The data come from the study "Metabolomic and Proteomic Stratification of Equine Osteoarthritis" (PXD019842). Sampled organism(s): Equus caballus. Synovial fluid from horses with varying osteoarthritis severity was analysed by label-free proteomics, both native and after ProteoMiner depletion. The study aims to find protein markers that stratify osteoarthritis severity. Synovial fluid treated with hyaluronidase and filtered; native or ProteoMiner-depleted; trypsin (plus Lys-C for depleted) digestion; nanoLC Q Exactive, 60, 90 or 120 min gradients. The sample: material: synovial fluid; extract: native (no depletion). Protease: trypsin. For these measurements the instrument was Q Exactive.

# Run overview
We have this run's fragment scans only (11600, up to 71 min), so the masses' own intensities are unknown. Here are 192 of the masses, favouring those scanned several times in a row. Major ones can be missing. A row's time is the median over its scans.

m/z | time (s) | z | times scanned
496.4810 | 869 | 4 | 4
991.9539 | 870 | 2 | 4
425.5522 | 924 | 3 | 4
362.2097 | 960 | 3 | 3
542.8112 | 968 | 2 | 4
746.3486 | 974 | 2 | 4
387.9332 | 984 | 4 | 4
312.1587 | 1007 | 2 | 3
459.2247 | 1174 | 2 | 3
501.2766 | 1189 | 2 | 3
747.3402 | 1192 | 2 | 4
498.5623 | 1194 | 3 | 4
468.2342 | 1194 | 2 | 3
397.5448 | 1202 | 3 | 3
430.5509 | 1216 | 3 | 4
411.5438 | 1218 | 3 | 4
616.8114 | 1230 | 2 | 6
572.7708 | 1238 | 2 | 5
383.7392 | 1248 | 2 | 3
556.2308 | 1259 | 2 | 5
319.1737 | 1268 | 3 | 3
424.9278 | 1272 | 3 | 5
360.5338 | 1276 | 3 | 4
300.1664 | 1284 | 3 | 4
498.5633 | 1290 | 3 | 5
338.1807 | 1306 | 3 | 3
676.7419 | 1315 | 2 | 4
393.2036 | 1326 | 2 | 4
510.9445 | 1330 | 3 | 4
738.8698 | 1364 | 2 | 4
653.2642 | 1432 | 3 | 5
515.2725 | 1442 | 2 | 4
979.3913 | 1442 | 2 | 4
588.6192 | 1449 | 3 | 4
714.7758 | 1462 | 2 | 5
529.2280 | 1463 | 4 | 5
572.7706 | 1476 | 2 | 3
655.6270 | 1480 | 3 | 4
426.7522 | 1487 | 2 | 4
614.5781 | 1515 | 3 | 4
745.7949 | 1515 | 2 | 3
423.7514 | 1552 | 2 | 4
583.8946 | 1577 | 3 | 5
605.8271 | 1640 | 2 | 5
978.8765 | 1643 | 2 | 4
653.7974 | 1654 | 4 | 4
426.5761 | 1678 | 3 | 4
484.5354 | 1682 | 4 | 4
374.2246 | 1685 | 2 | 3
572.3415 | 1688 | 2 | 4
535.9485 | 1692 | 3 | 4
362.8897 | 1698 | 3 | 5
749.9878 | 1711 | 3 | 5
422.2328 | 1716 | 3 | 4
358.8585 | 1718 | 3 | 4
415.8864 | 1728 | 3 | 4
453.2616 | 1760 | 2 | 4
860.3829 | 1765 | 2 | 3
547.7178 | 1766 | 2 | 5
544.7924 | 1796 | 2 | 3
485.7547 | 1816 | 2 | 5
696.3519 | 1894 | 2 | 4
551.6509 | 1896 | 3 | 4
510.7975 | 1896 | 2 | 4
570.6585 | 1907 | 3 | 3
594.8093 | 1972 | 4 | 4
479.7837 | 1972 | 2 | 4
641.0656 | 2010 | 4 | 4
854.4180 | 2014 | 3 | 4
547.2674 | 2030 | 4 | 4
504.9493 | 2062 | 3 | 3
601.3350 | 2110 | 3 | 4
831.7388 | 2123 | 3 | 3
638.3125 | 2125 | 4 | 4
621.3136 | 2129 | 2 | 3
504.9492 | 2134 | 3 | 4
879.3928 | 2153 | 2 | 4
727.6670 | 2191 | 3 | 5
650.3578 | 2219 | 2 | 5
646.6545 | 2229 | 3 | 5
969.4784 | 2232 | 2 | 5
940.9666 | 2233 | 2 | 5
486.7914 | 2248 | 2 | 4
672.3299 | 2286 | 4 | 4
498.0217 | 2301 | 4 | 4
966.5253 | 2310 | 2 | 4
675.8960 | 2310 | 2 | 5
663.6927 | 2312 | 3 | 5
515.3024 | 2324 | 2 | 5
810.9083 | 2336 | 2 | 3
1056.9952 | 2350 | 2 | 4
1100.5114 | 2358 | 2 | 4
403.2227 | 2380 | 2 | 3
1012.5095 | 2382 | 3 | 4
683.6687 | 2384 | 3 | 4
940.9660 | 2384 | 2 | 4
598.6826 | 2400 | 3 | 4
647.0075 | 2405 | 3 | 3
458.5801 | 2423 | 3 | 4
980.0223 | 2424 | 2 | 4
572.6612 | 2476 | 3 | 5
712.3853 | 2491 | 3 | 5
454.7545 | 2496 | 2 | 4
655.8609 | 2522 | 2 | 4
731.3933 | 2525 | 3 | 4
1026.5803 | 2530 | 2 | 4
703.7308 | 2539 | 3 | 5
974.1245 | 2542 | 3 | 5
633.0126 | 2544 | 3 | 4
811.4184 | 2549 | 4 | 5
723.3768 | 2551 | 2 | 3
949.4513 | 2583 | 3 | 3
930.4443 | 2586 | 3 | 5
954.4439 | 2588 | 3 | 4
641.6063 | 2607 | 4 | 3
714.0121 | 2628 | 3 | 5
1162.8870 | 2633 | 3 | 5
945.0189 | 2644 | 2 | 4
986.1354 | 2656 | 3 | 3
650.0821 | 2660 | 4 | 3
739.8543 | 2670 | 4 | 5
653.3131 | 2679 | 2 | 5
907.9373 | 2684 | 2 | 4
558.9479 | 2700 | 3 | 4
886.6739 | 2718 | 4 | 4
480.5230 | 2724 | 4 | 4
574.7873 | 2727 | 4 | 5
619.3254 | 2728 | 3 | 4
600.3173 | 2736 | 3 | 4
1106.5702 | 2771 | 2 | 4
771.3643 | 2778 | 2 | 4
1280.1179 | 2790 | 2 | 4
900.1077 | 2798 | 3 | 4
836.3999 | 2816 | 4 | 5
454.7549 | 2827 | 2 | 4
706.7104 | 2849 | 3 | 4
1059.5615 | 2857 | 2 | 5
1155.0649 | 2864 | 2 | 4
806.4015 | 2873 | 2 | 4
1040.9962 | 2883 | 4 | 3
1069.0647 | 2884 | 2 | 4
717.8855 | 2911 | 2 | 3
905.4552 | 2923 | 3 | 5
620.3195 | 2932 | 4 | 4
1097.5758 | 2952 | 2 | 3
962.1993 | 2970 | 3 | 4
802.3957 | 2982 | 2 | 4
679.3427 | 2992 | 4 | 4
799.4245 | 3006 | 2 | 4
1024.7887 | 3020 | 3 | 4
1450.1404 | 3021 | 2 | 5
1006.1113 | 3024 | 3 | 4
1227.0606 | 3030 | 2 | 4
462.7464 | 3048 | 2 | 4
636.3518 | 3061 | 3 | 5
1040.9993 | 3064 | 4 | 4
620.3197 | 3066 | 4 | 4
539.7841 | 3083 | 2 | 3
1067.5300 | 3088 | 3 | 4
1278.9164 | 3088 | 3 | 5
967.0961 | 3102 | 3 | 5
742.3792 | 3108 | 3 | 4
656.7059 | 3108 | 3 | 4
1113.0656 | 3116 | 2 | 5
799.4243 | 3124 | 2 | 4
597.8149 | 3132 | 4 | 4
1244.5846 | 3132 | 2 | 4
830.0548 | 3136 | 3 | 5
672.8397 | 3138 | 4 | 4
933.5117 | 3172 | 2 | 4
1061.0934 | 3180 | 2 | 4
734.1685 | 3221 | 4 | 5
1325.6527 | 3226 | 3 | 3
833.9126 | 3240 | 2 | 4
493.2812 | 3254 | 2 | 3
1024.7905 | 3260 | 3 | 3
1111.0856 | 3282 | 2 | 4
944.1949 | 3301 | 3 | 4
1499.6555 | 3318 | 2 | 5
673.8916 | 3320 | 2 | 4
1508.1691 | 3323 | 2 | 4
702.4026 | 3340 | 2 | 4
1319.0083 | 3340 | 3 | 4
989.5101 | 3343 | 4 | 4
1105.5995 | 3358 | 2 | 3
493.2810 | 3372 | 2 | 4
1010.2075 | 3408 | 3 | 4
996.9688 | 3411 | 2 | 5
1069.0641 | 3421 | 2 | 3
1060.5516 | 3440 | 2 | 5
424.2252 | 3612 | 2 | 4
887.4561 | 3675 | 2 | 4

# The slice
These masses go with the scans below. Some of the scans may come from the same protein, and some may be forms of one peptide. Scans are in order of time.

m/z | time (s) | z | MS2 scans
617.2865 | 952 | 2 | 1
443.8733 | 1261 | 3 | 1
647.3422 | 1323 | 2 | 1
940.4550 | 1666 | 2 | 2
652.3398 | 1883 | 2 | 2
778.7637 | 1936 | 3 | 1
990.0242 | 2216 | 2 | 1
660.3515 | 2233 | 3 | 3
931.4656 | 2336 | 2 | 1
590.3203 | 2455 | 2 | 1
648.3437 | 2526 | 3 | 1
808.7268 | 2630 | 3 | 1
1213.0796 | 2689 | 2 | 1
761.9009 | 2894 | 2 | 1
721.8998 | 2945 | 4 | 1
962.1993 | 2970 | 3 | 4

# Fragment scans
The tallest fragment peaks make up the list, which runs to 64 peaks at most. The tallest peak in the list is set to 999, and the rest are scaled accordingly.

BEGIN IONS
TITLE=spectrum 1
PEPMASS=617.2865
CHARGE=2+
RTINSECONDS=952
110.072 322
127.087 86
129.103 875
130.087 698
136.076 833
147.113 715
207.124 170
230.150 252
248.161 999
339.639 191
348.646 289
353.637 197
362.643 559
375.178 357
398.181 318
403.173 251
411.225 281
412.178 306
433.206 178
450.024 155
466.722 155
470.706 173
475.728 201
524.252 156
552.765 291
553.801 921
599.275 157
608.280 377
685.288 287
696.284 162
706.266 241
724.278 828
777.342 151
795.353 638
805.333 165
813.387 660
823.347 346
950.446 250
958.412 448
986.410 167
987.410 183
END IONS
Top hit: unidentified

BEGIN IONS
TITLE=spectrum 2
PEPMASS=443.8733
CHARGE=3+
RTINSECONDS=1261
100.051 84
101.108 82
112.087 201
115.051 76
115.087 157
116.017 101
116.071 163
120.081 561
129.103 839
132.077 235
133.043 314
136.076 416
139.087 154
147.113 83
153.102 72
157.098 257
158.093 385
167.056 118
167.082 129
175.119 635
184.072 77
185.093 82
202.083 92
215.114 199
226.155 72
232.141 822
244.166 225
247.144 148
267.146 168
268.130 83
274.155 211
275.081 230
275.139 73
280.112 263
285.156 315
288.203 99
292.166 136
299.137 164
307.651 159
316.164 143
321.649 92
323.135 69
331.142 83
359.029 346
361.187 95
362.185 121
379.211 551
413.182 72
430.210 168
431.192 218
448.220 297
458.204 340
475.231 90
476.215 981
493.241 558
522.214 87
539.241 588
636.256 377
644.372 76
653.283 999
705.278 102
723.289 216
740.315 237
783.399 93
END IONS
Top hit: KYSNPSNC[Carbamidomethyl]FGR
How sure: very high, 99%
Not ruled out: -
What each peak is: a1 = 101.108; imm(R-NH3) = 112.087; imm(F) = 120.081; imm(C(cam)) = 133.043; imm(Y) = 136.076; internal-PS-CO = 157.098; y1-NH3 = 158.093; internal-PS-H2O = 167.082; y1 = 175.119; internal-SN-H2O = 184.072; internal-PS = 185.093; internal-SN = 202.083; y2-NH3 = 215.114; y2 = 232.141; b2-H2O = 274.155; internal-NC[Carbamidomethyl] = 275.081; b2-NH3 = 275.139; b2 = 292.166; internal-SNP = 299.137; b3-H2O = 361.187; y3-NH3 = 362.185; y3 = 379.211; internal-NPSN = 413.182; b4-H2O = 475.231; y8 2+ = 476.215; b4 = 493.241; y4-NH3 = 522.214; y4 = 539.241; y5-NH3 = 636.256; y5 = 653.283; y6-NH3 = 723.289; y6 = 740.315

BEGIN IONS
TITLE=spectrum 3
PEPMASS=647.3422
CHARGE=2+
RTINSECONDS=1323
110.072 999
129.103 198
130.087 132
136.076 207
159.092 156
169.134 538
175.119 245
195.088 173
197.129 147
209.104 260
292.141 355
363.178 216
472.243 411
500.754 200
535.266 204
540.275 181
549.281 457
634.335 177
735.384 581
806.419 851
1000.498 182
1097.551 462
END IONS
Top hit: PVPGHATVTVC[Carbamidomethyl]R
How sure: very high, 99%
Not ruled out: -
What each peak is: imm(H) = 110.072; a2 = 169.134; y1 = 175.119; internal-GH = 195.088; b2 = 197.129; internal-HA = 209.104; internal-PGH = 292.141; internal-PGHA = 363.178; y8 2+ = 472.243; y9 2+ = 500.754; y4 = 535.266; y10-H2O 2+ = 540.275; y10 2+ = 549.281; y5 = 634.335; y6 = 735.384; y7 = 806.419; y9 = 1000.498; y10 = 1097.551

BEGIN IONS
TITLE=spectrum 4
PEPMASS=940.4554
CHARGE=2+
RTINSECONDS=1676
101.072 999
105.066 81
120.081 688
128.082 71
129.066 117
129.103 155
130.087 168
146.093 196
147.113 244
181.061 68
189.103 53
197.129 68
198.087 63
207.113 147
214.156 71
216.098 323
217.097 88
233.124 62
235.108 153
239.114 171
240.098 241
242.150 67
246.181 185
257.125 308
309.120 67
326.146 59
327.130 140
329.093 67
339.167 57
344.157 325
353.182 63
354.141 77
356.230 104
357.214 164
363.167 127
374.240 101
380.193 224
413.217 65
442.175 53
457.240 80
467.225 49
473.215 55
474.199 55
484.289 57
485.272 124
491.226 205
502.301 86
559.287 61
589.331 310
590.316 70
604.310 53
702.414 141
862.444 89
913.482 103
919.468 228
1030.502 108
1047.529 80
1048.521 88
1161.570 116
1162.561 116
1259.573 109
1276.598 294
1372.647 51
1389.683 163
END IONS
Top hit: FSQQLNN[Deamidated]QGC[Carbamidomethyl]LSQQVK
How sure: low, 55%
Not ruled out: FSQQLN[Deamidated]NQGC[Carbamidomethyl]LSQQVK (low, 40%); FSQQLNNQ[Deamidated]GC[Carbamidomethyl]LSQQVK (very low, 5%)
What each peak is for the leading candidate: imm(Q) = 101.072; imm(F) = 120.081; y1-H2O = 129.103; y1-NH3 = 130.087; y1 = 147.113; internal-SQ-H2O = 198.087; a2 = 207.113; internal-QL-CO = 214.156; internal-SQ = 216.098; b2-H2O = 217.097; b2 = 235.108; internal-QL = 242.150; y2 = 246.181; internal-QQ = 257.125; internal-SQQ-H2O = 326.146; internal-SQQ = 344.157; y3-H2O = 356.230; y3-NH3 = 357.214; b3 = 363.167; y3 = 374.240; internal-SQQL = 457.240; b4-H2O = 473.215; b4-NH3 = 474.199; y4-H2O = 484.289; y4-NH3 = 485.272; b4 = 491.226; y4 = 502.301; y5 = 589.331; b5 = 604.310; y6 = 702.414; y7 = 862.444; y8 = 919.468; y9-NH3 = 1030.502; y9 = 1047.529; y10 = 1162.561; y11-NH3 = 1259.573; y11 = 1276.598; y12-NH3 = 1372.647; y12 = 1389.683

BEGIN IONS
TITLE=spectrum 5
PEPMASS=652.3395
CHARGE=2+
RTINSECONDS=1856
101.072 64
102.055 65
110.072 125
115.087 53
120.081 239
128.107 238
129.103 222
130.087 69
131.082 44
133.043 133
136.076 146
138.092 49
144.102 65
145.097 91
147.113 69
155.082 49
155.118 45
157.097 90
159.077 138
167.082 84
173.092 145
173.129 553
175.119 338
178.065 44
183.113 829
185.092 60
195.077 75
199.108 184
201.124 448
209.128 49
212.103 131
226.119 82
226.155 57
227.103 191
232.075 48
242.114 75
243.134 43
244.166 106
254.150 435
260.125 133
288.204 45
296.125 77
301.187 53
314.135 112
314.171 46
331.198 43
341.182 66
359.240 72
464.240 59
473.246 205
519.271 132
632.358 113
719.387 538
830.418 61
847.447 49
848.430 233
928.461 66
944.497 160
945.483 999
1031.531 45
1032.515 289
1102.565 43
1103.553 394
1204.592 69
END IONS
Top hit: VTASPQ[Deamidated]SLC[Carbamidomethyl]ALR
How sure: very high, 98%
Not ruled out: -
What each peak is: internal-AS-CO = 131.082; imm(C(cam)) = 133.043; internal-TA-CO = 145.097; internal-TA-H2O = 155.082; internal-SP-CO = 157.097; internal-AS = 159.077; internal-SP-H2O = 167.082; internal-TA = 173.092; a2 = 173.129; y1 = 175.119; b2-H2O = 183.113; internal-SP = 185.092; internal-PQ[Deamidated]-CO = 199.108; b2 = 201.124; internal-PQ[Deamidated] = 227.103; internal-C[Carbamidomethyl]A = 232.075; internal-TAS-H2O = 242.114; a3 = 244.166; b3-H2O = 254.150; internal-TAS = 260.125; y2 = 288.204; internal-SPQ[Deamidated]-H2O = 296.125; internal-SPQ[Deamidated] = 314.135; b4-H2O = 341.182; y3 = 359.240; y8-H2O 2+ = 464.240; y8 2+ = 473.246; y4 = 519.271; y5 = 632.358; y6 = 719.387; y7-H2O = 830.418; y7 = 848.430; y8-NH3 = 928.461; y8 = 945.483; y9 = 1032.515; y10 = 1103.553; y11 = 1204.592

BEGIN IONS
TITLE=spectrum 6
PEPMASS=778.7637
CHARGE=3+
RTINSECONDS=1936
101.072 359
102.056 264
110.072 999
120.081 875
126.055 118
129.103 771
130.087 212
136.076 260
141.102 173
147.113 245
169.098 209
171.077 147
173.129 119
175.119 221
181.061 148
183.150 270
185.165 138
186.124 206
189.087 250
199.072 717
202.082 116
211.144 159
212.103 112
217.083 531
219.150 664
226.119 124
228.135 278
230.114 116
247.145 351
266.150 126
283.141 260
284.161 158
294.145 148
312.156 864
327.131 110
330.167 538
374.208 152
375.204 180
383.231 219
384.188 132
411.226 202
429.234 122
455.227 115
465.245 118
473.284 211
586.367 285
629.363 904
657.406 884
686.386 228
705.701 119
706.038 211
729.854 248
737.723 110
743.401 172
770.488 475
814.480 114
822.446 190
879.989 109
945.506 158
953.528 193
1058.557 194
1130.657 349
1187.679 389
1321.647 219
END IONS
Top hit: ESLVFVQTDKPIYK[Carbamidomethyl]PGQTVK
How sure: very low, 35%
Not ruled out: -
What each peak is: imm(Q) = 101.072; a1 = 102.056; imm(F) = 120.081; y1-H2O = 129.103; y1-NH3 = 130.087; imm(Y) = 136.076; y1 = 147.113; a2 = 189.087; b2-H2O = 199.072; b2 = 217.083; internal-PGQ = 283.141; b3-H2O = 312.156; b3 = 330.167; internal-PIY = 374.208; internal-FVQ = 375.204; internal-PGQT = 384.188; b4-H2O = 411.226; b4 = 429.234; y6 = 629.363; y7 = 814.480; y15 2+ = 879.989; y16 2+ = 953.528; y10 = 1187.679

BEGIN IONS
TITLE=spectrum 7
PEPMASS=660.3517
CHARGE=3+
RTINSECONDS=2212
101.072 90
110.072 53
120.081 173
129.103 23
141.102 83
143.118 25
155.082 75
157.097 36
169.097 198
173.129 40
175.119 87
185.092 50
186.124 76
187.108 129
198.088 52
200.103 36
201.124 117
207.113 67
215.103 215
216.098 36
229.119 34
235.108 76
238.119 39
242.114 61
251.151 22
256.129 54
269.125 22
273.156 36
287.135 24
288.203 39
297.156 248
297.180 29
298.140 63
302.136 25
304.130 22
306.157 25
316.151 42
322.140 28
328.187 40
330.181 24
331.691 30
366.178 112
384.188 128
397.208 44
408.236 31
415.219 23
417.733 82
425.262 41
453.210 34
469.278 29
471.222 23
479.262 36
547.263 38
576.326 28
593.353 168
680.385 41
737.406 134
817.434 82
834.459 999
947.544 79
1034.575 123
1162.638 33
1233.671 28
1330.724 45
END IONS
Top hit: VDLSFSPAQSLPGSPAHLR
How sure: very high, 99%
Not ruled out: -
What each peak is: imm(Q) = 101.072; imm(H) = 110.072; imm(F) = 120.081; internal-PA-CO = 141.102; internal-PG = 155.082; internal-SP-CO = 157.097; internal-PA = 169.097; internal-LS-CO = 173.129; y1 = 175.119; internal-SP = 185.092; a2 = 187.108; internal-QS-H2O = 198.088; internal-AQ = 200.103; internal-LS = 201.124; internal-SF-CO = 207.113; b2 = 215.103; internal-QS = 216.098; internal-DL = 229.119; internal-SF = 235.108; internal-SPA-H2O = 238.119; internal-PGS = 242.114; internal-HL = 251.151; internal-SPA = 256.129; internal-AQS-H2O = 269.125; internal-AQS = 287.135; y2 = 288.203; internal-PAQ = 297.156; y5 2+ = 297.180; internal-DLS-H2O = 298.140; internal-SFS-H2O = 304.130; internal-PAH = 306.157; internal-DLS = 316.151; internal-SFS = 322.140; b3 = 328.187; y6-H2O 2+ = 331.691; internal-SPAQ = 384.188; b4-H2O = 397.208; y3-NH3 = 408.236; b4 = 415.219; y8 2+ = 417.733; y3 = 425.262; internal-PGSPAH = 547.263; y5-NH3 = 576.326; y5 = 593.353; y6 = 680.385; y7 = 737.406; y8-NH3 = 817.434; y8 = 834.459; y9 = 947.544; y10 = 1034.575; y11 = 1162.638; y12 = 1233.671; y13 = 1330.724

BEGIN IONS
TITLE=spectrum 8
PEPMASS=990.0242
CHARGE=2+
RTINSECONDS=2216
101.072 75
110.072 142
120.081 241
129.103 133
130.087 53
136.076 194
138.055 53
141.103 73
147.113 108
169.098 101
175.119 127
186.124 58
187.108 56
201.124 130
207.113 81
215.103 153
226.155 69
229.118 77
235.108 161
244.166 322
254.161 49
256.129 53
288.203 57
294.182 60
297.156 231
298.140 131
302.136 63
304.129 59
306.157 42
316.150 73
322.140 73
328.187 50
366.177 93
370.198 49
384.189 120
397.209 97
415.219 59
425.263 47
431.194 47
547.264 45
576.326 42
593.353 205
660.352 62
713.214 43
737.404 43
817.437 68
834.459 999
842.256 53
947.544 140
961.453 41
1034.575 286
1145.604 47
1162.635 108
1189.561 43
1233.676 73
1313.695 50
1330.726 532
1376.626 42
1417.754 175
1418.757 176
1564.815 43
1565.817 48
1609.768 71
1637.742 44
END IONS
Same neutral mass as scan 7, in a different charge state and at about the same time. Shared peaks include that scan's y5, y7, y8, y9, y10, y11, y12 and y13.
Top hit: VDLSFSPAQSLPGSPAHLR
How sure: very high, 99%
Not ruled out: -
What each peak is: imm(Q) = 101.072; imm(H) = 110.072; imm(F) = 120.081; internal-PA-CO = 141.103; internal-PA = 169.098; y1 = 175.119; a2 = 187.108; internal-LS = 201.124; internal-SF-CO = 207.113; b2 = 215.103; internal-DL = 229.118; internal-SF = 235.108; internal-SPA = 256.129; y2 = 288.203; internal-PAQ = 297.156; internal-DLS-H2O = 298.140; internal-SFS-H2O = 304.129; internal-PAH = 306.157; internal-DLS = 316.150; internal-SFS = 322.140; b3 = 328.187; internal-SPAQ = 384.189; b4-H2O = 397.209; b4 = 415.219; y3 = 425.263; internal-PGSPAH = 547.264; y5-NH3 = 576.326; y5 = 593.353; y7 = 737.404; y8-NH3 = 817.437; y8 = 834.459; y9 = 947.544; y10 = 1034.575; y11 = 1162.635; y12 = 1233.676; y13-NH3 = 1313.695; y13 = 1330.726; y14 = 1417.754; y14 isotope = 1418.757; y15 = 1564.815; y15 isotope = 1565.817

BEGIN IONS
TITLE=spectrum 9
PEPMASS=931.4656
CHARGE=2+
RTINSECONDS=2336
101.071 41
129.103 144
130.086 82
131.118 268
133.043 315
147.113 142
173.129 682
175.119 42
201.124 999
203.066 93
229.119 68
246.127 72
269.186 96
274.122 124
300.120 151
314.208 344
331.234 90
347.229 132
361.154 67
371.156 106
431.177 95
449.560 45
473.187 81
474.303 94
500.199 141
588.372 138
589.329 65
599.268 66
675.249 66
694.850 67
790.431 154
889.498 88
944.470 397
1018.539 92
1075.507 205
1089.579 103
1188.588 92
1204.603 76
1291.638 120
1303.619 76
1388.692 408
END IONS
Top hit: SLLC[Carbamidomethyl]PSDAEVSDQLSLK
How sure: very high, 99%
Not ruled out: -
What each peak is: imm(Q) = 101.071; y1-H2O = 129.103; y1-NH3 = 130.086; imm(C(cam)) = 133.043; y1 = 147.113; a2 = 173.129; b2 = 201.124; internal-SD = 203.066; internal-EV = 229.119; internal-LC[Carbamidomethyl]-CO = 246.127; internal-LC[Carbamidomethyl] = 274.122; internal-PSD = 300.120; b3 = 314.208; y3 = 347.229; internal-PSDA = 371.156; internal-EVSD = 431.177; internal-PSDAE = 500.199; y5 = 588.372; internal-PSDAEV = 599.268; y13 2+ = 694.850; y7 = 790.431; y8 = 889.498; y9 = 1018.539; y10 = 1089.579; y11 = 1204.603; y12 = 1291.638; y13 = 1388.692

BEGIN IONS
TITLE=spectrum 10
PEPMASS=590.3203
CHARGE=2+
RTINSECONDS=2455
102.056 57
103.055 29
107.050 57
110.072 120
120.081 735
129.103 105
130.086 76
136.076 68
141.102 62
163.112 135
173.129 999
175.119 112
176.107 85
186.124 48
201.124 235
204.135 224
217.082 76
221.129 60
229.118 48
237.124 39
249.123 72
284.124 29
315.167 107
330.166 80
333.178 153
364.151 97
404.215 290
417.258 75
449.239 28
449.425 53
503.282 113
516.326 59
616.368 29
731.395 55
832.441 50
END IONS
Top hit: SLFTDLVAEK[Carbamidomethyl]
How sure: low, 40%
Not ruled out: SLFTDLVAE[Carbamidomethyl]K (very low, 35%)
What each peak is for the leading candidate: imm(E) = 102.056; imm(F) = 120.081; a2 = 173.129; y1-H2O = 186.124; b2 = 201.124; y1 = 204.135; internal-TD = 217.082; internal-FT-CO = 221.129; internal-DL = 229.118; internal-FT = 249.123; y2-H2O = 315.167; internal-TDL = 330.166; y2 = 333.178; internal-FTD = 364.151; y3 = 404.215; b4 = 449.239; y4 = 503.282; y5 = 616.368; y6 = 731.395; y7 = 832.441

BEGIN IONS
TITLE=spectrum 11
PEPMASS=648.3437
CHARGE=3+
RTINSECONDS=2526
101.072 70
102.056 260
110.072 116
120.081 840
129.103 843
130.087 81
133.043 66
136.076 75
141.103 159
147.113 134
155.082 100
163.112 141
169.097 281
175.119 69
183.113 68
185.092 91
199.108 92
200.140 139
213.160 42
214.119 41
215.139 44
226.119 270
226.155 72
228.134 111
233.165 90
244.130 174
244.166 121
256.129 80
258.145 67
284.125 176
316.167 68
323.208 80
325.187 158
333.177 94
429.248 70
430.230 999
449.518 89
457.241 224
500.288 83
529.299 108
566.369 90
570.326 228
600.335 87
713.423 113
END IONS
Top hit: [Carbamidomethyl]-VSVNLEESPAFLAVPGEK
How sure: moderate, 75%
Not ruled out: -
What each peak is: imm(E) = 102.056; imm(F) = 120.081; a1 = 129.103; y1-NH3 = 130.087; internal-PA-CO = 141.103; y1 = 147.113; internal-PG = 155.082; internal-PA = 169.097; internal-SP = 185.092; internal-NL-CO = 200.140; internal-VN = 214.119; b2-H2O = 226.119; internal-NL = 228.134; b2 = 244.130; internal-SPA = 256.129; y2-H2O = 258.145; internal-PGE = 284.125; internal-PAF = 316.167; b3-H2O = 325.187; y3 = 333.177; a4 = 429.248; y4 = 430.230; b4 = 457.241; internal-PAFLA = 500.288; y5 = 529.299; b5 = 570.326; y6 = 600.335; y7 = 713.423

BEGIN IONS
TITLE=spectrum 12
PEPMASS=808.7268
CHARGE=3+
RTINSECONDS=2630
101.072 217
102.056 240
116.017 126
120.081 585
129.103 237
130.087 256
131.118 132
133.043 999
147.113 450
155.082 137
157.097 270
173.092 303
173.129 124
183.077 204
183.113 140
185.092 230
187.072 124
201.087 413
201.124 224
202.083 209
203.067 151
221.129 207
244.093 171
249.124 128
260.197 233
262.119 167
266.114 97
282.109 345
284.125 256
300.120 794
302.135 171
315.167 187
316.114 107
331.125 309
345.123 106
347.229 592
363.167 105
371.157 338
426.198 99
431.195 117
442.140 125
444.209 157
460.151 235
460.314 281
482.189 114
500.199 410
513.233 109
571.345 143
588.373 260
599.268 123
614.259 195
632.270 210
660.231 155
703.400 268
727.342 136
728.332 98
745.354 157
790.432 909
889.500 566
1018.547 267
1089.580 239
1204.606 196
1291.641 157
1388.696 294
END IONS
Against scan 9, this peptide measures about 562.24 Da heavier. Shared peaks include that scan's y5, y7, y8, y9, y10, y11, y12 and y13.
Top hit: EATFNSLLC[Carbamidomethyl]PSDAEVSDQLSLK
How sure: very high, 99%
Not ruled out: -
What each peak is: imm(Q) = 101.072; a1 = 102.056; imm(F) = 120.081; y1-H2O = 129.103; y1-NH3 = 130.087; imm(C(cam)) = 133.043; y1 = 147.113; internal-PS-CO = 157.097; a2 = 173.092; internal-SL-CO = 173.129; b2-H2O = 183.077; internal-SL-H2O = 183.113; internal-PS = 185.092; internal-DA = 187.072; b2 = 201.087; internal-SL = 201.124; internal-NS = 202.083; internal-SD = 203.067; internal-TF-CO = 221.129; internal-DQ = 244.093; internal-TF = 249.124; y2 = 260.197; internal-FN = 262.119; internal-PSD-H2O = 282.109; b3-H2O = 284.125; internal-PSD = 300.120; b3 = 302.135; internal-NSL = 315.167; internal-DAE = 316.114; internal-SDQ = 331.125; internal-C[Carbamidomethyl]PS = 345.123; y3 = 347.229; internal-TFN = 363.167; internal-PSDA = 371.157; b4-H2O = 431.195; internal-SDQL = 444.209; internal-C[Carbamidomethyl]PSD = 460.151; y4 = 460.314; internal-PSDAE = 500.199; y5-NH3 = 571.345; y5 = 588.373; internal-PSDAEV = 599.268; b6-H2O = 632.270; y6 = 703.400; b7-H2O = 745.354; y7 = 790.432; y8 = 889.500; y9 = 1018.547; y10 = 1089.580; y11 = 1204.606; y12 = 1291.641; y13 = 1388.696

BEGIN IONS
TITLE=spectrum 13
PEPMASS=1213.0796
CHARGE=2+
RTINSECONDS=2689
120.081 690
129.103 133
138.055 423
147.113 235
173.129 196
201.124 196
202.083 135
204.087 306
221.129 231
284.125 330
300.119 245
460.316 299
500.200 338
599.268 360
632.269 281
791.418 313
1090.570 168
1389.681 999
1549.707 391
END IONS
Relative to scan 12, this peptide measures about 0.99 Da heavier. Recurring here: scan 12's y1 and y4. Moved by the same mass: that scan's y7 to 791.418, y10 to 1090.570, y13 to 1389.681.
Top hit: EATFNSLLC[Carbamidomethyl]PSDAEVSDQ[Deamidated]LSLK
How sure: high, 85%
Not ruled out: -
What each peak is: imm(F) = 120.081; y1-H2O = 129.103; y1 = 147.113; internal-SL-CO = 173.129; internal-SL = 201.124; internal-NS = 202.083; b3-H2O = 284.125; internal-PSD = 300.119; y4 = 460.316; internal-PSDAE = 500.200; internal-PSDAEV = 599.268; b6-H2O = 632.269; y7 = 791.418; y10 = 1090.570; y13 = 1389.681; y14 = 1549.707

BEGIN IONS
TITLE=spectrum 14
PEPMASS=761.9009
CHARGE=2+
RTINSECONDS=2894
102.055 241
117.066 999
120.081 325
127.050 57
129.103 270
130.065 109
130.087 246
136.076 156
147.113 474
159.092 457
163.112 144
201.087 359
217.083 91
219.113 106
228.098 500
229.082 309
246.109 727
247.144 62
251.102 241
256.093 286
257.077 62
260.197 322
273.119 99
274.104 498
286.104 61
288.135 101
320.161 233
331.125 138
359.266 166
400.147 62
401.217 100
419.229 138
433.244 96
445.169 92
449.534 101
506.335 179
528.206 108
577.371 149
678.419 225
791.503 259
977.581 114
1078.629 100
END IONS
Top hit: [Carbamidomethyl]-SEGNTWLTAFVLK
How sure: moderate, 65%
Not ruled out: SE[Carbamidomethyl]GNTWLTAFVLK (very low, 10%)
What each peak is for the leading candidate: imm(E) = 102.055; a1 = 117.066; imm(F) = 120.081; y1-H2O = 129.103; y1-NH3 = 130.087; y1 = 147.113; imm(W) = 159.092; internal-AF = 219.113; a2 = 246.109; internal-FV = 247.144; b2-H2O = 256.093; y2 = 260.197; internal-GNT = 273.119; b2 = 274.104; internal-TW = 288.135; internal-TAF = 320.161; b3 = 331.125; y3 = 359.266; internal-TWL = 401.217; internal-TAFV = 419.229; internal-LTAF = 433.244; b4 = 445.169; y4 = 506.335; b5-H2O = 528.206; y5 = 577.371; y6 = 678.419; y7 = 791.503; y8 = 977.581; y9 = 1078.629

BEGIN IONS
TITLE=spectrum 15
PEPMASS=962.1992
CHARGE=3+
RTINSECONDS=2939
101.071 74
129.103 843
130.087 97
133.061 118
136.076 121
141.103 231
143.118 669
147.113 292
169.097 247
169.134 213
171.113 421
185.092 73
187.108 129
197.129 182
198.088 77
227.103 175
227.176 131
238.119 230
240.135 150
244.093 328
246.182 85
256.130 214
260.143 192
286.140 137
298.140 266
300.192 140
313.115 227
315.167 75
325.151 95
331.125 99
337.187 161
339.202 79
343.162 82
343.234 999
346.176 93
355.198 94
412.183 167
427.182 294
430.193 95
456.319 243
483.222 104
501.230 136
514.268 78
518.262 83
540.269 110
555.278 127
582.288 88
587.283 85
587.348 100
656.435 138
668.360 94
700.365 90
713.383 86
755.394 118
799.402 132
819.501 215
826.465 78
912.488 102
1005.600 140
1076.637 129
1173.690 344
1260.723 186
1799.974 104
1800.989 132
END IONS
Top hit: AVDQSVLLMKPEAELSPASVYSLLPVK
How sure: very high, 99%
Not ruled out: -
What each peak is: imm(Q) = 101.071; y1-H2O = 129.103; y1-NH3 = 130.087; imm(Y) = 136.076; internal-PA-CO = 141.103; a2 = 143.118; y1 = 147.113; internal-PA = 169.097; internal-PV-CO = 169.134; b2 = 171.113; internal-SP = 185.092; internal-SV = 187.108; internal-PV = 197.129; internal-PE = 227.103; internal-LL = 227.176; internal-SPA-H2O = 238.119; internal-DQ = 244.093; y2 = 246.182; internal-SPA = 256.130; internal-MK = 260.143; b3 = 286.140; internal-PEA = 298.140; internal-SVL = 300.192; internal-DQS-H2O = 313.115; internal-QSV = 315.167; internal-DQS = 331.125; internal-KPE-H2O = 337.187; internal-VDQ = 343.162; y3 = 343.234; internal-KPE = 355.198; internal-PEAE = 427.182; internal-VDQS = 430.193; y4 = 456.319; b5-H2O = 483.222; b5 = 501.230; internal-PASVY = 518.262; internal-PEAEL = 540.269; b6-H2O = 582.288; y11 2+ = 587.348; y6 = 656.435; b7 = 713.383; y7 = 819.501; b8 = 826.465; y9 = 1005.600; y10 = 1076.637; y11 = 1173.690; y12 = 1260.723; y17 = 1799.974; y17 isotope = 1800.989

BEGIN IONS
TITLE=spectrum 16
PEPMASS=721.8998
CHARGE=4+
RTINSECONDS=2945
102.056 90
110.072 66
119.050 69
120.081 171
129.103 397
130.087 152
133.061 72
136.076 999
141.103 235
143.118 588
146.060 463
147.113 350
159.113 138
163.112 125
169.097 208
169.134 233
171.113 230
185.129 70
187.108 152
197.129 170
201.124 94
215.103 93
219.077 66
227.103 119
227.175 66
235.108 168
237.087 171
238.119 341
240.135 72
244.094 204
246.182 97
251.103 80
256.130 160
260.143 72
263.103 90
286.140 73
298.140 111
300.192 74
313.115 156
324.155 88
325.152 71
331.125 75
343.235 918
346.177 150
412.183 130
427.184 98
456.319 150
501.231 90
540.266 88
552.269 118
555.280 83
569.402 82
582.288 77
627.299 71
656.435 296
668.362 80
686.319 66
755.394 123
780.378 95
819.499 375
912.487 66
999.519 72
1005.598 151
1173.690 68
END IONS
Same neutral mass as scan 15, at another charge and at about the same time. Shared peaks include that scan's y1, y2, y3, y4, y6, y7, y9 and y11.
Top hit: AVDQSVLLMKPEAELSPASVYSLLPVK
How sure: high, 90%
Not ruled out: -
What each peak is: imm(E) = 102.056; y1-H2O = 129.103; y1-NH3 = 130.087; imm(Y) = 136.076; internal-PA-CO = 141.103; a2 = 143.118; y1 = 147.113; internal-SV-CO = 159.113; internal-PA = 169.097; internal-PV-CO = 169.134; b2 = 171.113; internal-SV = 187.108; internal-PV = 197.129; internal-LS = 201.124; internal-VD = 215.103; internal-PE = 227.103; internal-LL = 227.175; internal-SPA-H2O = 238.119; internal-DQ = 244.094; y2 = 246.182; internal-YS = 251.103; internal-SPA = 256.130; internal-MK = 260.143; b3 = 286.140; internal-PEA = 298.140; internal-SVL = 300.192; internal-DQS-H2O = 313.115; internal-DQS = 331.125; y3 = 343.235; internal-PEAE = 427.184; y4 = 456.319; b5 = 501.231; internal-PEAEL = 540.266; y5 = 569.402; b6-H2O = 582.288; internal-PEAELS = 627.299; y6 = 656.435; y7 = 819.499; y9 = 1005.598; y11 = 1173.690

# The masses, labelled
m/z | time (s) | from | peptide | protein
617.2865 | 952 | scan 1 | no label | -
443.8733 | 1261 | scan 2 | KYSNPSNC[Carbamidomethyl]FGR | A2M
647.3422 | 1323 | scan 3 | PVPGHATVTVC[Carbamidomethyl]R | A2M
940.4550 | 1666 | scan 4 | FSQQLNN[Deamidated]QGC[Carbamidomethyl]LSQQVK (site uncertain) | A2M
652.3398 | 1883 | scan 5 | VTASPQ[Deamidated]SLC[Carbamidomethyl]ALR | A2M
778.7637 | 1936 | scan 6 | ESLVFVQTDKPIYK[Carbamidomethyl]PGQTVK (only a guess) | A2M, if the peptide is right
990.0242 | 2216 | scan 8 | VDLSFSPAQSLPGSPAHLR | A2M
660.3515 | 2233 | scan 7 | VDLSFSPAQSLPGSPAHLR | A2M
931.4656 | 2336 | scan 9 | SLLC[Carbamidomethyl]PSDAEVSDQLSLK | A2M
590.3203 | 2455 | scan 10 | SLFTDLVAEK[Carbamidomethyl] (only a guess) | A2M, if the peptide is right
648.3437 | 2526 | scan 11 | [Carbamidomethyl]-VSVNLEESPAFLAVPGEK (uncertain) | A2M, if the peptide is right
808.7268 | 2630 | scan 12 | EATFNSLLC[Carbamidomethyl]PSDAEVSDQLSLK | A2M
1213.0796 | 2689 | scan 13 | EATFNSLLC[Carbamidomethyl]PSDAEVSDQ[Deamidated]LSLK | A2M
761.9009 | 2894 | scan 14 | [Carbamidomethyl]-SEGNTWLTAFVLK (uncertain) | A2M, if the peptide is right
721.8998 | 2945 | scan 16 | AVDQSVLLMKPEAELSPASVYSLLPVK | A2M
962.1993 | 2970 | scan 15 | AVDQSVLLMKPEAELSPASVYSLLPVK | A2M

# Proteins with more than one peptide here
- Scans 2, 3, 4, 5, 7, 8, 9, 12, 13, 15 and 16: 8 peptides of Alpha-2-macroglobulin (A2M, F6RI47). These scans cover residues 259-281, 290-305, 568-625 and 916-937 of its 1476 residues. Scans 6, 10, 11 and 14 may belong here too.